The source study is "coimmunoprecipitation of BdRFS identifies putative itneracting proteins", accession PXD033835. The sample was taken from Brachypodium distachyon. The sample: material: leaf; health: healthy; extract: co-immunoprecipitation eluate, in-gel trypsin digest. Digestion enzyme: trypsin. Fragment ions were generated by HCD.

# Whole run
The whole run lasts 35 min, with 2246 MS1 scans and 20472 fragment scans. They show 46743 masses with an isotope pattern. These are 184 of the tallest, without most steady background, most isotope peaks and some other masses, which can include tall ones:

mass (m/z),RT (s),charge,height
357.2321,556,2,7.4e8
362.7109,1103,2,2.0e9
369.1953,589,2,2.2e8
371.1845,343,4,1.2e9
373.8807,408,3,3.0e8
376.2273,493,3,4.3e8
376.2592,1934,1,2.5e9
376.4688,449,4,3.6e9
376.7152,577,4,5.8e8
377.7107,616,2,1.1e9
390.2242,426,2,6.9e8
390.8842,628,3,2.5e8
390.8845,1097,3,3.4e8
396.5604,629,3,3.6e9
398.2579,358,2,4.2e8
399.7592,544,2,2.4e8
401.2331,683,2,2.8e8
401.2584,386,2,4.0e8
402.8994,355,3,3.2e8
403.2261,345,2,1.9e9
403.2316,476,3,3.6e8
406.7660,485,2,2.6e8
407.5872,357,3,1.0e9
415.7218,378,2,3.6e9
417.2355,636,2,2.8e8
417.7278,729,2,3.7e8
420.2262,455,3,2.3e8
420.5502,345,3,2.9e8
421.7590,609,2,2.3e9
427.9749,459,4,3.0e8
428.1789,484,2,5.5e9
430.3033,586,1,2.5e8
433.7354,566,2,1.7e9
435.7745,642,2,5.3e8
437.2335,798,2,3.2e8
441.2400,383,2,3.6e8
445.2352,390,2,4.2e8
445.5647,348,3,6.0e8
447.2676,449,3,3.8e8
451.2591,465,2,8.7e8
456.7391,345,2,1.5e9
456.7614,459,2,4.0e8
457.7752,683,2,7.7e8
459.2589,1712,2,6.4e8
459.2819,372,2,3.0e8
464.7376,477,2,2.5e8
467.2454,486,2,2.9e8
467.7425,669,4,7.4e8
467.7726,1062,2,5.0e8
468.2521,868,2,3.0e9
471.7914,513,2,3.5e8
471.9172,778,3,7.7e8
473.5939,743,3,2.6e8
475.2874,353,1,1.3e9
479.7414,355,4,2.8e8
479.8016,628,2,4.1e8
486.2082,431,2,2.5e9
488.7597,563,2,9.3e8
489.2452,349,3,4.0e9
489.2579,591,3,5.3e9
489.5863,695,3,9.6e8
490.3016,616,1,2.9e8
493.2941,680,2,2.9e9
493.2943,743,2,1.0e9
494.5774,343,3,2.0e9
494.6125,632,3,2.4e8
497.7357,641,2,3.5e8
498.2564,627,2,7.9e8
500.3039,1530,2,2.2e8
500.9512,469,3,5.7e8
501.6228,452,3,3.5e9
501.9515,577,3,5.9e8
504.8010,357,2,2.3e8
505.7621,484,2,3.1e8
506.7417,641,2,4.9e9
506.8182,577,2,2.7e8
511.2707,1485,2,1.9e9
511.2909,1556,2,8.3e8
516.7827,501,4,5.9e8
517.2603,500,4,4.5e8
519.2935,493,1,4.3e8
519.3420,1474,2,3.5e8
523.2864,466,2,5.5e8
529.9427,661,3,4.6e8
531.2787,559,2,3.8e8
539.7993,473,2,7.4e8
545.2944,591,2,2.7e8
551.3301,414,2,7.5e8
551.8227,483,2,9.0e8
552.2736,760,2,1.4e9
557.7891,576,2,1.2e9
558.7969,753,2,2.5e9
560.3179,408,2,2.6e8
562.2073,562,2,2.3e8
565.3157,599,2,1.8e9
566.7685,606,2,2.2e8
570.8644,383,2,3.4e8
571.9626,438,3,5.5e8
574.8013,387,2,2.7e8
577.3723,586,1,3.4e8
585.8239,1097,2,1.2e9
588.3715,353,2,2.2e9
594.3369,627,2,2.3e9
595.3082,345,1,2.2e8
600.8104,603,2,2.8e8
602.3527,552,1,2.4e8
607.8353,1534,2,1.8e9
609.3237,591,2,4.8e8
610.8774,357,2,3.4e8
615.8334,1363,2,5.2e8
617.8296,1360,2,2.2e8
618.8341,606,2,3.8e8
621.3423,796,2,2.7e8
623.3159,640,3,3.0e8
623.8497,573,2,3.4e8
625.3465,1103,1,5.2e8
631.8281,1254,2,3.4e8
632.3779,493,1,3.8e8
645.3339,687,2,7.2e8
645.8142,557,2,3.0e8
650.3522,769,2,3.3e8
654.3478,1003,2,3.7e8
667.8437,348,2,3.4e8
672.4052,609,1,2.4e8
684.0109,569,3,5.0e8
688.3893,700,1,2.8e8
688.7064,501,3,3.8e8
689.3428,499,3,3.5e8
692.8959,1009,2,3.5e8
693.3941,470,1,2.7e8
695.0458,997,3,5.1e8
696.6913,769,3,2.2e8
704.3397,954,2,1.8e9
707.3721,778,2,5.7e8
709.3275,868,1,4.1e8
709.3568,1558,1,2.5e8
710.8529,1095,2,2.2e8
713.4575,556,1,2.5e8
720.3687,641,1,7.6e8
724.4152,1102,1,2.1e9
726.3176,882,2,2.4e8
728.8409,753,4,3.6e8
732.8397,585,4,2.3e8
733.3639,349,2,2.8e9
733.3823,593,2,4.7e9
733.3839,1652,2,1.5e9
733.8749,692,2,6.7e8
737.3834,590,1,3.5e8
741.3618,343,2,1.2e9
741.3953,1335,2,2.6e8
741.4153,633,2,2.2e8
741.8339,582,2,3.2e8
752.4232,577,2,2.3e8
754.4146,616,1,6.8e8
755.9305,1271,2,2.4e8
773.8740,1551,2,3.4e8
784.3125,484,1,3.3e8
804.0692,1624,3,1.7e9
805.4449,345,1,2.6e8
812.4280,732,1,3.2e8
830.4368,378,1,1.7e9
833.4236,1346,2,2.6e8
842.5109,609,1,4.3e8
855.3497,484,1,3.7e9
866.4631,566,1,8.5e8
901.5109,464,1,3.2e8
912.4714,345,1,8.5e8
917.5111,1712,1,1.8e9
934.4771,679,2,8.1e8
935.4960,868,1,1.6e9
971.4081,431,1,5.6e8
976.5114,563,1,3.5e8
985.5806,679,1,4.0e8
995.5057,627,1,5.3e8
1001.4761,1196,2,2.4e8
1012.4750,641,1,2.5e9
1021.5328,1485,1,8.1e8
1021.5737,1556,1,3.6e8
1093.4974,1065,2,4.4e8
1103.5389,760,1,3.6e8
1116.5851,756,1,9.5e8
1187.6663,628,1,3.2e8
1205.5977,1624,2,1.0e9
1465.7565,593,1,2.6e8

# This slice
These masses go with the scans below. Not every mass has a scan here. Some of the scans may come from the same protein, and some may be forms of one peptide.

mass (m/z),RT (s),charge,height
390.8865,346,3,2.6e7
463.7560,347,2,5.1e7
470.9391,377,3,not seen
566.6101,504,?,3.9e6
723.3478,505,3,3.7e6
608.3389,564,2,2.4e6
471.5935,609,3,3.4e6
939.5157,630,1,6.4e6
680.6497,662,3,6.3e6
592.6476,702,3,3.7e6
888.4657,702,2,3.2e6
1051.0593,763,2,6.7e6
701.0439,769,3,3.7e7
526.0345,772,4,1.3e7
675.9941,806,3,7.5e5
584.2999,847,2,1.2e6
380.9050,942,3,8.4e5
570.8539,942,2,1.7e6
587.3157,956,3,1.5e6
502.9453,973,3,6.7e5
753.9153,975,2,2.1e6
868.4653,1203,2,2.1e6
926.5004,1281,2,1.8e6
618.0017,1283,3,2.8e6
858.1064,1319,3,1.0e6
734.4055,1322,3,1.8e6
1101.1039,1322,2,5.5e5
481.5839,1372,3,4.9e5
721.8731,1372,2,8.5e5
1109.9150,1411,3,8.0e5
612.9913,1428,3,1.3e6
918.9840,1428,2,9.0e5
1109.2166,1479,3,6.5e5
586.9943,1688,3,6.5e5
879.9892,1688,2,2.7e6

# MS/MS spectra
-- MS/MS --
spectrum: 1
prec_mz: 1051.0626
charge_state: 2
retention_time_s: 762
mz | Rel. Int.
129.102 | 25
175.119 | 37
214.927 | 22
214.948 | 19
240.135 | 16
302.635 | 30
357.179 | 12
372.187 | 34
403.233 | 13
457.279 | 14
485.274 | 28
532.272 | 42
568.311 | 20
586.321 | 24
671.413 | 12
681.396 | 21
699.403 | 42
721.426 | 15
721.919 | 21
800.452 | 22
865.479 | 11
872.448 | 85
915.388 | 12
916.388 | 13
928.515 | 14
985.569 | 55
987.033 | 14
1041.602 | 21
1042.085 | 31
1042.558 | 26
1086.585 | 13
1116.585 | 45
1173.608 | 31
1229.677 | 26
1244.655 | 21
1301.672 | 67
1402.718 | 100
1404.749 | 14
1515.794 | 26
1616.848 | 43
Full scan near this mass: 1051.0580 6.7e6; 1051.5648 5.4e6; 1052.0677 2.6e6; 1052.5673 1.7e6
Sequences that fit:
1. KQDITITGASTLPKDEVER	0.99
Peak identities:
175.119 y1
240.135 b2-NH3
357.179 int(QDI)
372.187 b3
403.233 y3
457.279 a4
485.274 b4
532.272 y4
568.311 b5-H2O
586.321 b5
671.413 a6
681.396 b6-H2O
699.403 b6
800.452 b7
865.479 y16++
872.448 y7
928.515 b9
1042.558 precursor-NH3++
1086.585 y9
1116.585 b11
1173.608 y10
1229.677 b12
1244.655 y11
1301.672 y12
1402.718 y13
1515.794 y14
1616.848 y15

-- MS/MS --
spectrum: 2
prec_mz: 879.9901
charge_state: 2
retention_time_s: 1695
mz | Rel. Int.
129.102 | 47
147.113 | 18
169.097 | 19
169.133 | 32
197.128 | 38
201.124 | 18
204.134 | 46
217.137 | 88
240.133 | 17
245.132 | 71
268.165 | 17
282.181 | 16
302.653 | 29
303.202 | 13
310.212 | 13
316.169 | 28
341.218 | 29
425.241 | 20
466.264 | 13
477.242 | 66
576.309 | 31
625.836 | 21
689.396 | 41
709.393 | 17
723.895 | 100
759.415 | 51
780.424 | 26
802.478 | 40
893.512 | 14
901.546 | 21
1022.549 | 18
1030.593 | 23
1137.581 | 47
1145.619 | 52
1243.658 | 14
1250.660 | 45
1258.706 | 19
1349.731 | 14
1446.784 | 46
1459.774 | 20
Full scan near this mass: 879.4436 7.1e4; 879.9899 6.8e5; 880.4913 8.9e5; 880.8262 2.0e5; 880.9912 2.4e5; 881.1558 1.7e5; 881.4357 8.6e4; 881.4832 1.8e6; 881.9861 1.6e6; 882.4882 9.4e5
Sequences that fit:
1. LSVSNLDEVILVGGSTR	0.99
Peak identities:
201.124 b2
282.181 b3-H2O
477.242 y5
576.309 y6
689.396 y7
802.478 y8
901.546 y9
1030.593 y10
1145.619 y11
1258.706 y12
1459.774 y14

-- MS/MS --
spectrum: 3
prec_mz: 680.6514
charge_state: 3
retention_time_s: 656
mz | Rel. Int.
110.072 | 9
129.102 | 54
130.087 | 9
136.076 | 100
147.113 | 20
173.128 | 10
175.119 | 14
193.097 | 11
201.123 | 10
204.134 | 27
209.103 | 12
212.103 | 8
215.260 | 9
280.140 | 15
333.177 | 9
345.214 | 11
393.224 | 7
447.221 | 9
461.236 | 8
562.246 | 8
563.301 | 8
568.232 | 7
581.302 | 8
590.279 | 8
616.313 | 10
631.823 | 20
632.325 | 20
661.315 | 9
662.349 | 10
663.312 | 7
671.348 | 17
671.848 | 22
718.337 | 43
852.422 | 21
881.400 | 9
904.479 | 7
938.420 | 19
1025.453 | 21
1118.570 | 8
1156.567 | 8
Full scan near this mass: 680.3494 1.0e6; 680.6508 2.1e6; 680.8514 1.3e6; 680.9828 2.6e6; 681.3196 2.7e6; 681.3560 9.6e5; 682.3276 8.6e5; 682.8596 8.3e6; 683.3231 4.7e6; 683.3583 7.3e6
Sequences that fit:
1. AHALSTVDGYSGYGAEQGEK	0.99
Peak identities:
110.072 H immonium
129.102 y1-H2O
130.087 y1-NH3
136.076 Y immonium
147.113 y1
173.128 int(LS-CO)
201.123 int(LS)
209.103 b2
280.140 b3
333.177 y3
393.224 b4
461.236 y4
581.302 b6
590.279 y5
661.315 y6
718.337 y7
852.422 b9
881.400 y8
938.420 y9
1025.453 y10

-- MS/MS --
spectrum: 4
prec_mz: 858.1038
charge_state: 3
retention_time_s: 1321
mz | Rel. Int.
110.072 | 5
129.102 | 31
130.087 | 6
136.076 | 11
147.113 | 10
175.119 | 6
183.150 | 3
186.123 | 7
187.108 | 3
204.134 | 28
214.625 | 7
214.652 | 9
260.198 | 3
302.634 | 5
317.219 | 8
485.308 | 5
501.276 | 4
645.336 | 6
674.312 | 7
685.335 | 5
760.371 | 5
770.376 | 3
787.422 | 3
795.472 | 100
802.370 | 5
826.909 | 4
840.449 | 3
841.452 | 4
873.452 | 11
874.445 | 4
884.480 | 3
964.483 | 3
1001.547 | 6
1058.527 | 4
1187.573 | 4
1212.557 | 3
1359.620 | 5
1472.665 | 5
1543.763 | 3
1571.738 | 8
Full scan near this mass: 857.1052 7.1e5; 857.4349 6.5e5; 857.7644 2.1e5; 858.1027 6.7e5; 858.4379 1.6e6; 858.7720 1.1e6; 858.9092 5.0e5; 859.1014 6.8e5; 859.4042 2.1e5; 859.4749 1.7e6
Sequences that fit:
1. (-17.03)-QVSYNVLRDENGNVKLDC(+57.02)PAIGK	0.99
Peak identities:
129.102 y1-H2O
130.087 y1-NH3
136.076 Y immonium
147.113 y1
186.123 y2-H2O
187.108 y2-NH3
204.134 y2
317.219 y3
485.308 y5
501.276 y9++
645.336 y6
674.312 b6
760.371 y7
770.376 b7-NH3
873.452 y8
964.483 b17++
1001.547 y9
1058.527 b9
1187.573 b10
1472.665 b13
1571.738 b14

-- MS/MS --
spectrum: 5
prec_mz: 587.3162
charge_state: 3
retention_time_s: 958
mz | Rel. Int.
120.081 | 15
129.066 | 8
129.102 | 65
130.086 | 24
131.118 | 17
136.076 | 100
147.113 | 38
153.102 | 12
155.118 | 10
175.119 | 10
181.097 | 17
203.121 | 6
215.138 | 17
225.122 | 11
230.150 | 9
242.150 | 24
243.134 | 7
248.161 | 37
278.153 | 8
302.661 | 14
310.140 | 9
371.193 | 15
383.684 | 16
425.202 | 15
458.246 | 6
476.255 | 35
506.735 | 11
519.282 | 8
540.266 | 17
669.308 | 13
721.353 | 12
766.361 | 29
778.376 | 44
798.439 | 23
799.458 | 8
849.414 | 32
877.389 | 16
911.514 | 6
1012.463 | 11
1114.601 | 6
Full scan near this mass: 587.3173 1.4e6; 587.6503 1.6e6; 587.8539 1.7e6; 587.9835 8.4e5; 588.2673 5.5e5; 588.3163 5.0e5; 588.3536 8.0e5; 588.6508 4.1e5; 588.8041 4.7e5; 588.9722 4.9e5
Sequences that fit:
1. LQELKDAIAGGSTPTMK	0.99
Peak identities:
129.102 y1-H2O
130.086 y1-NH3
147.113 y1
181.097 y3-H2O++
225.122 b2-NH3
242.150 b2
278.153 y2
371.193 b3
458.246 y4-H2O
476.255 y4
721.353 y7
778.376 y8
798.439 b7
849.414 y9
911.514 b8

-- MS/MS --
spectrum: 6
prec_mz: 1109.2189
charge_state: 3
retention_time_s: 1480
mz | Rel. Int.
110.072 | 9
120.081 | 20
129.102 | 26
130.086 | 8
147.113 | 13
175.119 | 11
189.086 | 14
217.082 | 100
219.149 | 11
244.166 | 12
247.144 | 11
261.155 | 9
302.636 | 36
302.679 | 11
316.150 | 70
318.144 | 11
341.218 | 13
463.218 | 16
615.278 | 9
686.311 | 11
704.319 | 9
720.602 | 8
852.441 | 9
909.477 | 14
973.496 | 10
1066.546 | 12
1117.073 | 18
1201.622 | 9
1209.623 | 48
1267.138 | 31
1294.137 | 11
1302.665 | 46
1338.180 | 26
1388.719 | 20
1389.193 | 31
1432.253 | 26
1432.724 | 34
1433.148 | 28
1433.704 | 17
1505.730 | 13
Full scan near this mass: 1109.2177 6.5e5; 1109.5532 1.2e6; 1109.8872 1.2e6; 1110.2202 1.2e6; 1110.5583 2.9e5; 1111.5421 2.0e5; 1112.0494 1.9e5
Sequences that fit:
1. SEVFSTAADGQTSVEINVLQGEREFVRDNK	0.90
Peak identities:
120.081 F immonium
129.102 y1-H2O
130.086 y1-NH3
147.113 y1
189.086 a2
217.082 b2
219.149 int(VF-CO)
247.144 int(VF)
261.155 y2
316.150 b3
341.218 int(VLQ)
463.218 b4
704.319 b7-H2O
852.441 y14++
973.496 y16++
1066.546 y18++
1117.073 y19++
1209.623 y21++
1267.138 y22++
1294.137 y23-NH3++
1302.665 y23++
1338.180 y24++
1388.719 y25++
1389.193 b26-NH3++
1505.730 y27++

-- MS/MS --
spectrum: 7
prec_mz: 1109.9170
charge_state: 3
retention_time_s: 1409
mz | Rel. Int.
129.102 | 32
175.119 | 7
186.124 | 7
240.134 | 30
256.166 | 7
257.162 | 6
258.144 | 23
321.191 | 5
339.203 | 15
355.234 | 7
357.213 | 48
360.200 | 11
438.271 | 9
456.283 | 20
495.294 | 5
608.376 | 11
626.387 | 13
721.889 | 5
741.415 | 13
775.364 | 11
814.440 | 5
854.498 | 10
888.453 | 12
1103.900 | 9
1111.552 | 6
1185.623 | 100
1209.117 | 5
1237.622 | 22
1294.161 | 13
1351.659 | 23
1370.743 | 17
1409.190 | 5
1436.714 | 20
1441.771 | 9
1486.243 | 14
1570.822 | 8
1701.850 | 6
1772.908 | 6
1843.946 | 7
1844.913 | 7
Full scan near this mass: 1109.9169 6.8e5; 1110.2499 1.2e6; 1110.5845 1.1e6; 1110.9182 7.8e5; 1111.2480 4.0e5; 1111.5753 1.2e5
Sequences that fit:
1. EKVVGIDLGTTNSAVAAMEAGKPTVITNAEGQR	0.99
Peak identities:
175.119 y1
186.124 int(GK)
240.134 b2-H2O
256.166 int(VVG)
257.162 int(AGK)
258.144 b2
339.203 b3-H2O
357.213 b3
360.200 y3
438.271 b4-H2O
456.283 b4
495.294 b5-H2O
608.376 b6-H2O
626.387 b6
741.415 b7
775.364 y7
854.498 b8
888.453 y8
1103.900 precursor-H2O+++
1185.623 y11
1209.117 y24++
1237.622 y25++
1294.161 y26++
1351.659 y27++
1370.743 y13
1436.714 y29++
1441.771 y14
1486.243 y30++
1570.822 y15
1701.850 y16
1772.908 y17
1843.946 y18

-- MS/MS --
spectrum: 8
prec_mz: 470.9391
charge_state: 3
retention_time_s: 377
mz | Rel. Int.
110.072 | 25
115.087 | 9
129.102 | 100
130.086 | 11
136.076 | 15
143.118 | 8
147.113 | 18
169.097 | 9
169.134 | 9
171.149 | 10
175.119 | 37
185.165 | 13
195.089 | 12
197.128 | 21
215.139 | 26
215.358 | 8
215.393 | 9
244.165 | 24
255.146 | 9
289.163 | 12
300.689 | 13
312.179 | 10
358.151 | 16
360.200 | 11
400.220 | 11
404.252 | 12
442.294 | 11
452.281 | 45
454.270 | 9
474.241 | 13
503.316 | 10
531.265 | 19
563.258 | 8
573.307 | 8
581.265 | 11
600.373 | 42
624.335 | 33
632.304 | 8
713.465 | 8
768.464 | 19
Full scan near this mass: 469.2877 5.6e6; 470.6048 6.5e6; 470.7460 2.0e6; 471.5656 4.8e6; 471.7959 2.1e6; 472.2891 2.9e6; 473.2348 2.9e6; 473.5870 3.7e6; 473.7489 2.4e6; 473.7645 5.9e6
Sequences that fit:
1. ELGDKVPAPVKEK selected as M+1	0.90
Peak identities:
129.102 y1-H2O
130.086 y1-NH3
147.113 y1
215.139 a2
300.689 y5++
400.220 int(GDKV)
404.252 y3
503.316 y4
600.373 y5
624.335 b6-H2O
768.464 y7

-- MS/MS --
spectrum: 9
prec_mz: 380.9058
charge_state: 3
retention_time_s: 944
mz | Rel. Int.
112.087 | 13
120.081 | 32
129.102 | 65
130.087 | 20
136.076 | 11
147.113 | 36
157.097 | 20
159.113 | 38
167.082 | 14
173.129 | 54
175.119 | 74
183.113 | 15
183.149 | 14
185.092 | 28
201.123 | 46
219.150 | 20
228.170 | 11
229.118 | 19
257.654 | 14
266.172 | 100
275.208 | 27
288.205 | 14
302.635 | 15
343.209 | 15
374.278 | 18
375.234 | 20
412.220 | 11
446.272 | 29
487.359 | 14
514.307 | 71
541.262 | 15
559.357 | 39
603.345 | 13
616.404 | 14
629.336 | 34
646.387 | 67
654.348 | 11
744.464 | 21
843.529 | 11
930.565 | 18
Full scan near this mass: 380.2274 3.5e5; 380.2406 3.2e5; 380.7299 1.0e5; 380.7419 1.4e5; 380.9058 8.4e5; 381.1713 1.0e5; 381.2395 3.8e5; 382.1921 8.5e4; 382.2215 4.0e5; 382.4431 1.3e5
Sequences that fit:
1. IPSVQELVKK	0.99
Peak identities:
129.102 y1-H2O
130.087 y1-NH3
147.113 y1
183.149 a2
275.208 y2
343.209 y9+++
374.278 y3
375.234 precursor-NH3+++
412.220 int(PSVQ)
487.359 y4
514.307 y9++
541.262 int(PSVQE)
616.404 y5
654.348 b6
744.464 y6
843.529 y7
930.565 y8

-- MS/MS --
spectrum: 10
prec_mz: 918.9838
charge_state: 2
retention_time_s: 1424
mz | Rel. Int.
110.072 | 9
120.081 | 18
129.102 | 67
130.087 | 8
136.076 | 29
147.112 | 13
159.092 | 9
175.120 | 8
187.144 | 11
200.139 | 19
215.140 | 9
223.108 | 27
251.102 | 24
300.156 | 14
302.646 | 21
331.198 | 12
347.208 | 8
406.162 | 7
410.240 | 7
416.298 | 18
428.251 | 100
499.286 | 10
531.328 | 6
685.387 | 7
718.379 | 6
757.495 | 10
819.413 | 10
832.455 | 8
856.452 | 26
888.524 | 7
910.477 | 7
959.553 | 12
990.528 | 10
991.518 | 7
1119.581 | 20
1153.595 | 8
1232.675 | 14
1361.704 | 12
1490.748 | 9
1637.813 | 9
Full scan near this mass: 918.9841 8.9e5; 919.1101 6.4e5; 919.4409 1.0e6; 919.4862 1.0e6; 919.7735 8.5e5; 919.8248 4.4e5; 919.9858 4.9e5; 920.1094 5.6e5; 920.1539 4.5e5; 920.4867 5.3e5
Sequences that fit:
1. AKFEELC(+57.02)SDLIDRLK	0.99
Peak identities:
120.081 F immonium
129.102 y1-H2O
130.087 y1-NH3
147.112 y1
200.139 b2
347.208 b3
406.162 int(FEE)
416.298 y3
428.251 y7-NH3++
531.328 y4
718.379 b6
757.495 y6
819.413 y13++
959.553 y8
1119.581 y9
1232.675 y10
1361.704 y11
1490.748 y12
1637.813 y13

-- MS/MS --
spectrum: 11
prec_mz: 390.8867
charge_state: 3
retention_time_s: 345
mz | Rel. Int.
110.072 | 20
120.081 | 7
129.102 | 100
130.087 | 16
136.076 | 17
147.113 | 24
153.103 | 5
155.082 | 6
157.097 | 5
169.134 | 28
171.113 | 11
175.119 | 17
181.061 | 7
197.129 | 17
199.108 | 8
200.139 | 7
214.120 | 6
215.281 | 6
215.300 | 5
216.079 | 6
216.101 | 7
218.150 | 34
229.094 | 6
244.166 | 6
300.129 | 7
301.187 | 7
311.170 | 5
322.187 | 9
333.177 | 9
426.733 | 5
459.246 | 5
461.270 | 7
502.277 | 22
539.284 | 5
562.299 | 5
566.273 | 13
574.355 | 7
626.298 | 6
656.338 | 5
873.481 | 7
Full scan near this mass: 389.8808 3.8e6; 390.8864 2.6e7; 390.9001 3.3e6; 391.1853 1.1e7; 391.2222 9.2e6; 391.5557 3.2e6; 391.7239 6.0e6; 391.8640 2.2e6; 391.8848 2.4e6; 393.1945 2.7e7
Sequences that fit:
1. TPVNNALKDAK	0.99
Peak identities:
129.102 y1-H2O
130.087 y1-NH3
147.113 y1
171.113 a2
199.108 b2
200.139 y2-H2O
218.150 y2
300.129 int(NNA)
311.170 int(PVN)
333.177 y3
461.270 y4
574.355 y5
873.481 y8

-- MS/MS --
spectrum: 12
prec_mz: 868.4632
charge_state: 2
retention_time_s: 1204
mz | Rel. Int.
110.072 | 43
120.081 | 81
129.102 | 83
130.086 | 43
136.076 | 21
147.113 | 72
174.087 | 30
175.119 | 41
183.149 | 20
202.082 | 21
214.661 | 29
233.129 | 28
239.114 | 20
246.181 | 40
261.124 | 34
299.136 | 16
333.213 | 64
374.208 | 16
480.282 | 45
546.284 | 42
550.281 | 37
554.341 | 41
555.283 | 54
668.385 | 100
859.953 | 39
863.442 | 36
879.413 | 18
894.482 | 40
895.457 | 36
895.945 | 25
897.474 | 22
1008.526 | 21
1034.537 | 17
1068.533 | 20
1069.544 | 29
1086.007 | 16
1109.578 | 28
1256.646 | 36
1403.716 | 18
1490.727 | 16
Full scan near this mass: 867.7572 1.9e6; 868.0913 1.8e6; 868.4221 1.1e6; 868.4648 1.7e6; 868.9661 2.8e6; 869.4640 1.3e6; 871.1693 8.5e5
Sequences that fit:
1. RQAVVNPENTFFSVK	0.99
Peak identities:
120.081 F immonium
129.102 y1-H2O
130.086 y1-NH3
147.113 y1
246.181 y2
333.213 y3
480.282 y4
546.284 b10-H2O++
554.341 b5
555.283 b10++
668.385 b6
859.953 precursor-NH3++
894.482 b8
1008.526 b9
1068.533 y9
1109.578 b10
1256.646 b11
1403.716 b12
1490.727 b13

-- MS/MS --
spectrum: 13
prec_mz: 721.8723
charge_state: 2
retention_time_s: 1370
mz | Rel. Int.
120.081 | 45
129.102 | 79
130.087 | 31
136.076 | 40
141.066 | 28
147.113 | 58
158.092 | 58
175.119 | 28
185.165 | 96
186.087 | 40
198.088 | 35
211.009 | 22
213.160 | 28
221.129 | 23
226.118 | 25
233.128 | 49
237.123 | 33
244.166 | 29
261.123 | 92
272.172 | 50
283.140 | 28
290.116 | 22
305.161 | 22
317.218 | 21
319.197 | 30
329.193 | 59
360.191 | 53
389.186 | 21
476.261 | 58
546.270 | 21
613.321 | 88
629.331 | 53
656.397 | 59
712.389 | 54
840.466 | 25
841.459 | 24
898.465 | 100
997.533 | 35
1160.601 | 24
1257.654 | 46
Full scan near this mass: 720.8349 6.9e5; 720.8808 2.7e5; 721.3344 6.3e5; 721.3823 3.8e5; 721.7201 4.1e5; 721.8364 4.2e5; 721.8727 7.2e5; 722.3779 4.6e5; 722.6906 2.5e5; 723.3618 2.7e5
Sequences that fit:
1. NAPYVWVHFPGR	0.99
Peak identities:
120.081 F immonium
136.076 Y immonium
158.092 a2
175.119 y1
186.087 b2
233.128 int(PY-CO)
261.123 int(PY)
283.140 b3
329.193 y3
360.191 int(PYV)
476.261 y4
546.270 int(PYVW)
613.321 y5
629.331 y10++
712.389 y6
898.465 y7
997.533 y8
1160.601 y9
1257.654 y10

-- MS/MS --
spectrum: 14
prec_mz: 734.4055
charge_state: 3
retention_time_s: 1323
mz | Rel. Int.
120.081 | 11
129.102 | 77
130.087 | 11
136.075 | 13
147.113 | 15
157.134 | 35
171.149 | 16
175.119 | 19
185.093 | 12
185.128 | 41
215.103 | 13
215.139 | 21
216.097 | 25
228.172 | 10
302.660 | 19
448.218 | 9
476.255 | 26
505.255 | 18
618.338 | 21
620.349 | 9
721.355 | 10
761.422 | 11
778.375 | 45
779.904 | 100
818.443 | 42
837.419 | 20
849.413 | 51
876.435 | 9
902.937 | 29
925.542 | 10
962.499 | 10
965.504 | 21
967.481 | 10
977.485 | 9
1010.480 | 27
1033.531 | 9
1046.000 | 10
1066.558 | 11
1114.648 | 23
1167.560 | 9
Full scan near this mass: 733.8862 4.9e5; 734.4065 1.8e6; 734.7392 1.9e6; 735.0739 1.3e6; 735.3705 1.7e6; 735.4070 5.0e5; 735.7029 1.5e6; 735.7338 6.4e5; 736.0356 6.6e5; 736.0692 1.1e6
Against scan 5, this peptide measures about 441.27 Da heavier. The peaks in common include scan 5's y1, y4, y7, y8 and y9.
Sequences that fit:
1. VDVKLQELKDAIAGGSTPTMK	0.90
Peak identities:
129.102 y1-H2O
130.087 y1-NH3
147.113 y1
215.103 b2
476.255 y4
620.349 b11++
721.355 y7
778.375 y8
849.413 y9
925.542 b8
962.499 y10
1033.531 y11

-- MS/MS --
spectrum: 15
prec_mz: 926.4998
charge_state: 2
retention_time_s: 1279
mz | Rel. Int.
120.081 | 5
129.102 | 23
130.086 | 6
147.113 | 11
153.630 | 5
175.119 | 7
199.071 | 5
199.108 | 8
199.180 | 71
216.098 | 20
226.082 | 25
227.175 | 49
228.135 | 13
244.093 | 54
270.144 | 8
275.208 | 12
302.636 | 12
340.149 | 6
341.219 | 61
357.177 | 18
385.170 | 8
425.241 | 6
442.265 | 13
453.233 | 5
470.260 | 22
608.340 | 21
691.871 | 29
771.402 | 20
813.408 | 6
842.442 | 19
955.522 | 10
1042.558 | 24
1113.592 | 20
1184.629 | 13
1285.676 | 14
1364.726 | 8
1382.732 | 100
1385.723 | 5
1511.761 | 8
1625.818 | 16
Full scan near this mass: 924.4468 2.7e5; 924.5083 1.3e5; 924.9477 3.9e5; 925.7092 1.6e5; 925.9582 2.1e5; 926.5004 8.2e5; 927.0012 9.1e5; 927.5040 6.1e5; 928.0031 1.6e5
Sequences that fit:
1. IINEPTAASLAYGFEKK	0.99
Peak identities:
120.081 F immonium
129.102 y1-H2O
130.086 y1-NH3
147.113 y1
199.108 int(PT)
199.180 a2
216.098 int(NE-CO)
226.082 int(NE-H2O)
227.175 b2
228.135 int(IN)
244.093 int(NE)
270.144 int(PTA)
275.208 y2
341.219 b3
357.177 int(INE)
442.265 a4
453.233 b4-NH3
470.260 b4
608.340 y5
691.871 y13++
771.402 y6
813.408 y15++
842.442 y7
955.522 y8
1042.558 y9
1113.592 y10
1184.629 y11
1285.676 y12
1364.726 y13-H2O
1382.732 y13
1511.761 y14
1625.818 y15

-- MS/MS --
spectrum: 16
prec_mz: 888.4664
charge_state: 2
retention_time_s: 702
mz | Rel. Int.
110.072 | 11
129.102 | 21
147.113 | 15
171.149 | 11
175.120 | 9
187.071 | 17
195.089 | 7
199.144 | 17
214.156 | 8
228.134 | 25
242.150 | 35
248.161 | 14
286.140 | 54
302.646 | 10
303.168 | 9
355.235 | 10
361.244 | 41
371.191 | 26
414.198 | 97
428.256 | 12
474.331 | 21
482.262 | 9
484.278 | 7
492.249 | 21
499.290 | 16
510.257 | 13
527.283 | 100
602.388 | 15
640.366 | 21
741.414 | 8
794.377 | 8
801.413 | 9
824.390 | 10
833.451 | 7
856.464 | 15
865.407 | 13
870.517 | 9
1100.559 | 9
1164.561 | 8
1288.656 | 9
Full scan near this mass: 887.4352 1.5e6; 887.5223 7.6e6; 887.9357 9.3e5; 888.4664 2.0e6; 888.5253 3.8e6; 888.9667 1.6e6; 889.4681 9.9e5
Relative to scan 5, the neutral mass is about 15.99 Da heavier. Recurring here: scan 5's b2, b3 and y1. Moved by the same mass: scan 5's y4 to 492.249, y8 to 794.377, y9 to 865.407.
Sequences that fit:
1. LQELKDAIAGGSTPTM(+15.99)K	0.99
Peak identities:
129.102 y1-H2O
147.113 y1
214.156 a2
242.150 b2
371.191 b3
484.278 b4
492.249 y4
794.377 y8
801.413 y9-CH4SO
856.464 precursor-CH4SO++
865.407 y9
1100.559 y12-CH4SO
1164.561 y12

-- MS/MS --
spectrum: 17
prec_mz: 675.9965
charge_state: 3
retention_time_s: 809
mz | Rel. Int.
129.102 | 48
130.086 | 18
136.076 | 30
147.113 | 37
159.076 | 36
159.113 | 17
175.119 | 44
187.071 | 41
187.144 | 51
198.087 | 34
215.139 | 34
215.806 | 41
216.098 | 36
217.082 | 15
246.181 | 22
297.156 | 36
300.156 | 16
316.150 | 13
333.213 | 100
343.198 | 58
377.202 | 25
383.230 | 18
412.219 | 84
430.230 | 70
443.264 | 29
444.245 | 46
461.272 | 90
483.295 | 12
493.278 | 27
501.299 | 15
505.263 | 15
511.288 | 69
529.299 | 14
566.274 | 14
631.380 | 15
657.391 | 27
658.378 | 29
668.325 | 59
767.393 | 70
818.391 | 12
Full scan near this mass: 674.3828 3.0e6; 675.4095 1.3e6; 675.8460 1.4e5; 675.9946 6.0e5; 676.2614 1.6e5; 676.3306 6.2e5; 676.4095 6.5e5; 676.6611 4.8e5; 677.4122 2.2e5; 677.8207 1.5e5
Sequences that fit:
1. DAIDTKNQADSVVYQTEK selected as M+1	0.55
2. DAIDTKN(+0.98)QADSVVYQTEK	0.15
3. DAIDTKNQ(+0.98)ADSVVYQTEK	0.15
Peak identities under the best match:
129.102 y1-H2O
130.086 y1-NH3
136.076 Y immonium
147.113 y1
159.076 a2
187.071 b2
300.156 b3
377.202 y3
505.263 y4
668.325 y5
767.393 y6

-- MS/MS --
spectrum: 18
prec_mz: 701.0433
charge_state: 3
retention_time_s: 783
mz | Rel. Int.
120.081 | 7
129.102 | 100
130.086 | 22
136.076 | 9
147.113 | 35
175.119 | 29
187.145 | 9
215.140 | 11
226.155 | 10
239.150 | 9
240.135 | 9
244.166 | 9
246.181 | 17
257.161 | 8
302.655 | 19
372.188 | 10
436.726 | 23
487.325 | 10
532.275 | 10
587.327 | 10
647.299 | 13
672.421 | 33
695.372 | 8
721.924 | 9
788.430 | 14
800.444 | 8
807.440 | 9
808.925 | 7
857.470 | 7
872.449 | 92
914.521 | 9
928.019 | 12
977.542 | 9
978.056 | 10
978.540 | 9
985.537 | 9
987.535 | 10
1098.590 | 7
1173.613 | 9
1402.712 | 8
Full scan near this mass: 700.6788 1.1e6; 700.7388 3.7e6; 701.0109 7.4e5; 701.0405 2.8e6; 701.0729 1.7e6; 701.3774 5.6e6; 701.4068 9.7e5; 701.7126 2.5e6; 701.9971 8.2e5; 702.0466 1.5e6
Same neutral mass as scan 1, in a different charge state and at about the same time. The peaks in common include that scan's b3, b7, y1, y4, y7, y10 and y13.
Sequences that fit:
1. KQDITITGASTLPKDEVER	0.99
Peak identities:
175.119 y1
187.145 int(IT-CO)
215.140 int(IT)
226.155 int(PK)
239.150 b2-H2O
240.135 b2-NH3
257.161 b2
372.188 b3
436.726 y7++
532.275 y4
647.299 y5
695.372 precursor-NH3+++
800.444 b7
808.925 y15++
857.470 b8
872.449 y7
985.537 y8
1098.590 b11-H2O
1173.613 y10
1402.712 y13

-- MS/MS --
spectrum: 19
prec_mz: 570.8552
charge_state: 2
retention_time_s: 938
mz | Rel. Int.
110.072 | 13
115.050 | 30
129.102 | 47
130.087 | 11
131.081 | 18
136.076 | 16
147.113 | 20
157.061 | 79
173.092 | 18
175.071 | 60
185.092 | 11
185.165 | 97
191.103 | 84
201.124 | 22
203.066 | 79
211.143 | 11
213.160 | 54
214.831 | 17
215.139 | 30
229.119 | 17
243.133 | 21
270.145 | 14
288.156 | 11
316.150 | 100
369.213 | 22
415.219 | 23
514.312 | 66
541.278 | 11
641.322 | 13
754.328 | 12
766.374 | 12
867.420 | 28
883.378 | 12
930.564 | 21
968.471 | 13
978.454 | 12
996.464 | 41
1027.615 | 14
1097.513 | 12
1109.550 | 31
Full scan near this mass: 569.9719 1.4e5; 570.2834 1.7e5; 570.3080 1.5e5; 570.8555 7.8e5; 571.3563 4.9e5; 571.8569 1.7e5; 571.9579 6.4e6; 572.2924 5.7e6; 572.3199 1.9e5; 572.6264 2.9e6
Same neutral mass as scan 9, in a different charge state and at about the same time. The peaks in common include that scan's y1, y8 and y9++.
Sequences that fit:
1. IPSVQELVKK	0.90
Peak identities:
129.102 y1-H2O
130.087 y1-NH3
147.113 y1
211.143 b2
514.312 y9++
930.564 y8
1027.615 y9

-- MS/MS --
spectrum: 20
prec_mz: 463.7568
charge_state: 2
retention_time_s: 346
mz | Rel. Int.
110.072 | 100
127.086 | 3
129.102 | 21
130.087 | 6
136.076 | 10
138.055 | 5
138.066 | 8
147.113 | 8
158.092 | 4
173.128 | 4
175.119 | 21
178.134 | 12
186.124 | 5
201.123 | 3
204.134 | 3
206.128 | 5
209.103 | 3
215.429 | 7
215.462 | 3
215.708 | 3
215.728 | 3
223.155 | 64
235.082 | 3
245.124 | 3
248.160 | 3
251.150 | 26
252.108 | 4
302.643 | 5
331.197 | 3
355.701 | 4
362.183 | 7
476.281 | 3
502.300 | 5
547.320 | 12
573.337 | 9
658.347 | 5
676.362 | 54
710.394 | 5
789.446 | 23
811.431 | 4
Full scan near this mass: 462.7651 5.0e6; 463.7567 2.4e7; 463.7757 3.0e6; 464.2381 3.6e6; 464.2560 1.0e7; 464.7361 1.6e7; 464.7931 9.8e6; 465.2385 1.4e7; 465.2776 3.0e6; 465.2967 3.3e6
Sequences that fit:
1. HIEATLSR	0.99
Peak identities:
110.072 H immonium
158.092 y1-NH3
173.128 int(LS-CO)
175.119 y1
201.123 int(LS)
223.155 a2
245.124 y2-NH3
251.150 b2
362.183 b3-H2O
476.281 y4
547.320 y5
658.347 y6-H2O
676.362 y6
789.446 y7

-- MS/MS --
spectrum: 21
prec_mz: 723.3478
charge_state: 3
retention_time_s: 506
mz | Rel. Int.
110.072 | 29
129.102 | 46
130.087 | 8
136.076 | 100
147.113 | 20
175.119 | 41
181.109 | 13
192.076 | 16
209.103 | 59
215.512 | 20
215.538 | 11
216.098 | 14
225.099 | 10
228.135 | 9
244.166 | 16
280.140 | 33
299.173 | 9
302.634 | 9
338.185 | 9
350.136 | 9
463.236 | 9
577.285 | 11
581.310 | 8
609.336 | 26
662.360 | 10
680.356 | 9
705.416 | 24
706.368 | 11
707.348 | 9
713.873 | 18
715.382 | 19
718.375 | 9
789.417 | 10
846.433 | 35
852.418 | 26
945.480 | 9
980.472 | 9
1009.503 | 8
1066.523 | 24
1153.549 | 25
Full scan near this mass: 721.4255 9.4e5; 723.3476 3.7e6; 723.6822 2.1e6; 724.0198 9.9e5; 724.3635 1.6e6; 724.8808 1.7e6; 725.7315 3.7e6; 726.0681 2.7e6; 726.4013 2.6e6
Against scan 3, the neutral mass is about 128.09 Da heavier. The peaks in common include that scan's b2, b3, b6, b9 and y1. Shifted by that mass: that scan's y5 to 718.375 (y6 here), y6 to 789.417 (y7 here), y7 to 846.433 (y8 here), y8 to 1009.503 (y9 here), y9 to 1066.523 (y10 here).
Sequences that fit:
1. AHALSTVDGYSGYGAEQGEKK	0.99
Peak identities:
110.072 H immonium
129.102 y1-H2O
130.087 y1-NH3
136.076 Y immonium
147.113 y1
181.109 a2
209.103 b2
280.140 b3
577.285 y11++
581.310 b6
662.360 b7-H2O
718.375 y6
789.417 y7
846.433 y8
852.418 b9
980.472 y19++
1009.503 y9
1066.523 y10
1153.549 y11

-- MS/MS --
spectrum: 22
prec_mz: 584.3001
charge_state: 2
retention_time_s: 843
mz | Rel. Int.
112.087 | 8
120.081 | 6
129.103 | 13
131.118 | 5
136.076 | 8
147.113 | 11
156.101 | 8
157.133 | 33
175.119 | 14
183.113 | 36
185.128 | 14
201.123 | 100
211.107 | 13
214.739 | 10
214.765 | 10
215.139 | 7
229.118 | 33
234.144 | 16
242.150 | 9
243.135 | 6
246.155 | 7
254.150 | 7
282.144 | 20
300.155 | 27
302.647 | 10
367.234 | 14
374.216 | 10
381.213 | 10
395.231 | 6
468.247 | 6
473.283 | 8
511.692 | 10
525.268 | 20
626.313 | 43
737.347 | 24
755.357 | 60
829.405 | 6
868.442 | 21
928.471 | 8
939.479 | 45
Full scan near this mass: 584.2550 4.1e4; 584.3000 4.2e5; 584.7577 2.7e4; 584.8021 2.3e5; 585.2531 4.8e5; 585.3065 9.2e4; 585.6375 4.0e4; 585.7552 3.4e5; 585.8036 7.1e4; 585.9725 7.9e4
Sequences that fit:
1. EVAIETGSFSK	0.99
Peak identities:
120.081 F immonium
129.103 y1-H2O
147.113 y1
157.133 int(AI-CO)
185.128 int(AI)
201.123 a2
211.107 b2-H2O
215.139 int(IE-CO)
229.118 b2
234.144 y2
243.135 int(IE)
282.144 b3-H2O
300.155 b3
381.213 y3
395.231 b4-H2O
468.247 y4
525.268 y5
626.313 y6
737.347 y7-H2O
755.357 y7
868.442 y8
939.479 y9

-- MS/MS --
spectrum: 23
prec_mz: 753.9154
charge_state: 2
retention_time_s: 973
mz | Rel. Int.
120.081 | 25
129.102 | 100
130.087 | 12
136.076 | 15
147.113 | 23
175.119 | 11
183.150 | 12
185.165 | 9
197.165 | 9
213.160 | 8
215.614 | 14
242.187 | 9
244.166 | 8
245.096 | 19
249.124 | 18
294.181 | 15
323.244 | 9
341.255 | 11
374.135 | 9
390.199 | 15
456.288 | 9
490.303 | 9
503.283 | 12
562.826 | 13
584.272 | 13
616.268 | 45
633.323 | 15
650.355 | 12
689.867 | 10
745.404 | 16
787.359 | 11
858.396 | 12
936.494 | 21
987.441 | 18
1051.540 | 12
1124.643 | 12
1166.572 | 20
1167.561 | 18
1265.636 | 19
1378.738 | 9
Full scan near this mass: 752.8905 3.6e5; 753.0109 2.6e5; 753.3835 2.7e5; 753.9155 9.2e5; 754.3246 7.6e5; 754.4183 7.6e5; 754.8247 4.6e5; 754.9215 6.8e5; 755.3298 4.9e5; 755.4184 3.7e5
Sequences that fit:
1. KLVDDASKFLNEK	0.99
Peak identities:
120.081 F immonium
129.102 y1-H2O
130.087 y1-NH3
147.113 y1
242.187 b2
323.244 b3-H2O
341.255 b3
390.199 y3
456.288 b4
503.283 y4
633.323 y11++
650.355 y5
689.867 y12++
745.404 precursor-NH3++
1051.540 y9
1166.572 y10
1265.636 y11
1378.738 y12

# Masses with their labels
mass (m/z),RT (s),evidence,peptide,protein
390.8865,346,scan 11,TPVNNALKDAK,Uncharacterized protein (I1ITD0)
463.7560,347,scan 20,HIEATLSR,Uncharacterized protein (I1ITD0)
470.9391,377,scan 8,ELGDKVPAPVKEK selected as M+1,Uncharacterized protein (I1ITD0)
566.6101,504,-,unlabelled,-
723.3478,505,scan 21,AHALSTVDGYSGYGAEQGEKK,Aminotransferase class I/classII large domain-containing protein (I1H0G5)
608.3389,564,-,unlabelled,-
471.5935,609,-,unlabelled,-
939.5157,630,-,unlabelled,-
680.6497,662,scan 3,AHALSTVDGYSGYGAEQGEK,Aminotransferase class I/classII large domain-containing protein (I1H0G5)
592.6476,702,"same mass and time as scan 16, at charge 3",LQELKDAIAGGSTPTM(+15.99)K,Uncharacterized protein (I1ITD0)
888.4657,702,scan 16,LQELKDAIAGGSTPTM(+15.99)K,Uncharacterized protein (I1ITD0)
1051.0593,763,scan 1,KQDITITGASTLPKDEVER,Uncharacterized protein (I1ITD0)
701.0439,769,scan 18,KQDITITGASTLPKDEVER,Uncharacterized protein (I1ITD0)
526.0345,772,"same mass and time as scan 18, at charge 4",KQDITITGASTLPKDEVER,Uncharacterized protein (I1ITD0)
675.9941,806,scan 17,DAIDTKNQADSVVYQTEK selected as M+1 (modification uncertain),Uncharacterized protein (I1ITD0)
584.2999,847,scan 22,EVAIETGSFSK,Aminotransferase class I/classII large domain-containing protein (I1H0G5)
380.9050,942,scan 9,IPSVQELVKK,Uncharacterized protein (I1ITD0)
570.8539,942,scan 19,IPSVQELVKK,Uncharacterized protein (I1ITD0)
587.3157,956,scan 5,LQELKDAIAGGSTPTMK,Uncharacterized protein (I1ITD0)
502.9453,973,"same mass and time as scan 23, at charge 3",KLVDDASKFLNEK,Uncharacterized protein (I1ITD0)
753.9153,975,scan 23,KLVDDASKFLNEK,Uncharacterized protein (I1ITD0)
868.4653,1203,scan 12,RQAVVNPENTFFSVK,Uncharacterized protein (I1ITD0)
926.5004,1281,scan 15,IINEPTAASLAYGFEKK,Uncharacterized protein (I1ITD0)
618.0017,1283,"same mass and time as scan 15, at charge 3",IINEPTAASLAYGFEKK,Uncharacterized protein (I1ITD0)
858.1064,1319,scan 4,(-17.03)-QVSYNVLRDENGNVKLDC(+57.02)PAIGK,Uncharacterized protein (I1ITD0)
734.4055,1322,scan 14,VDVKLQELKDAIAGGSTPTMK,Uncharacterized protein (I1ITD0)
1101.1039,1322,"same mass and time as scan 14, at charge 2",VDVKLQELKDAIAGGSTPTMK,Uncharacterized protein (I1ITD0)
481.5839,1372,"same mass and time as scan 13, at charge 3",NAPYVWVHFPGR,Aminotransferase class I/classII large domain-containing protein (I1H0G5)
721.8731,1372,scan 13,NAPYVWVHFPGR,Aminotransferase class I/classII large domain-containing protein (I1H0G5)
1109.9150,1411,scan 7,EKVVGIDLGTTNSAVAAMEAGKPTVITNAEGQR,Uncharacterized protein (I1ITD0)
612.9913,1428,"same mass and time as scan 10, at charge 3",AKFEELC(+57.02)SDLIDRLK,Uncharacterized protein (I1ITD0)
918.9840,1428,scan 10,AKFEELC(+57.02)SDLIDRLK,Uncharacterized protein (I1ITD0)
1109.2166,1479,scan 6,SEVFSTAADGQTSVEINVLQGEREFVRDNK,Uncharacterized protein (I1ITD0)
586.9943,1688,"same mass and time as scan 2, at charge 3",LSVSNLDEVILVGGSTR,Uncharacterized protein (I1ITD0)
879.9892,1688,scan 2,LSVSNLDEVILVGGSTR,Uncharacterized protein (I1ITD0)

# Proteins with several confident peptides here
- Scans 1, 2, 4, 5, 6, 7, 8, 9, 10, 11, 12, 14, 15, 16, 17, 18, 19, 20 and 23: 16 peptides of Uncharacterized protein (LOC100842588, I1ITD0). These scans cover residues 50-82, 104-118, 134-156, 170-182, 216-232, 338-398, 466-495, 539-557, 574-591 and 595-628 of its 688 residues.
- Scans 3, 13, 21 and 22: 4 peptides of Aminotransferase class I/classII large domain-containing protein (LOC100831819, I1H0G5). These scans cover residues 108-128, 286-296 and 387-398 of its 452 residues.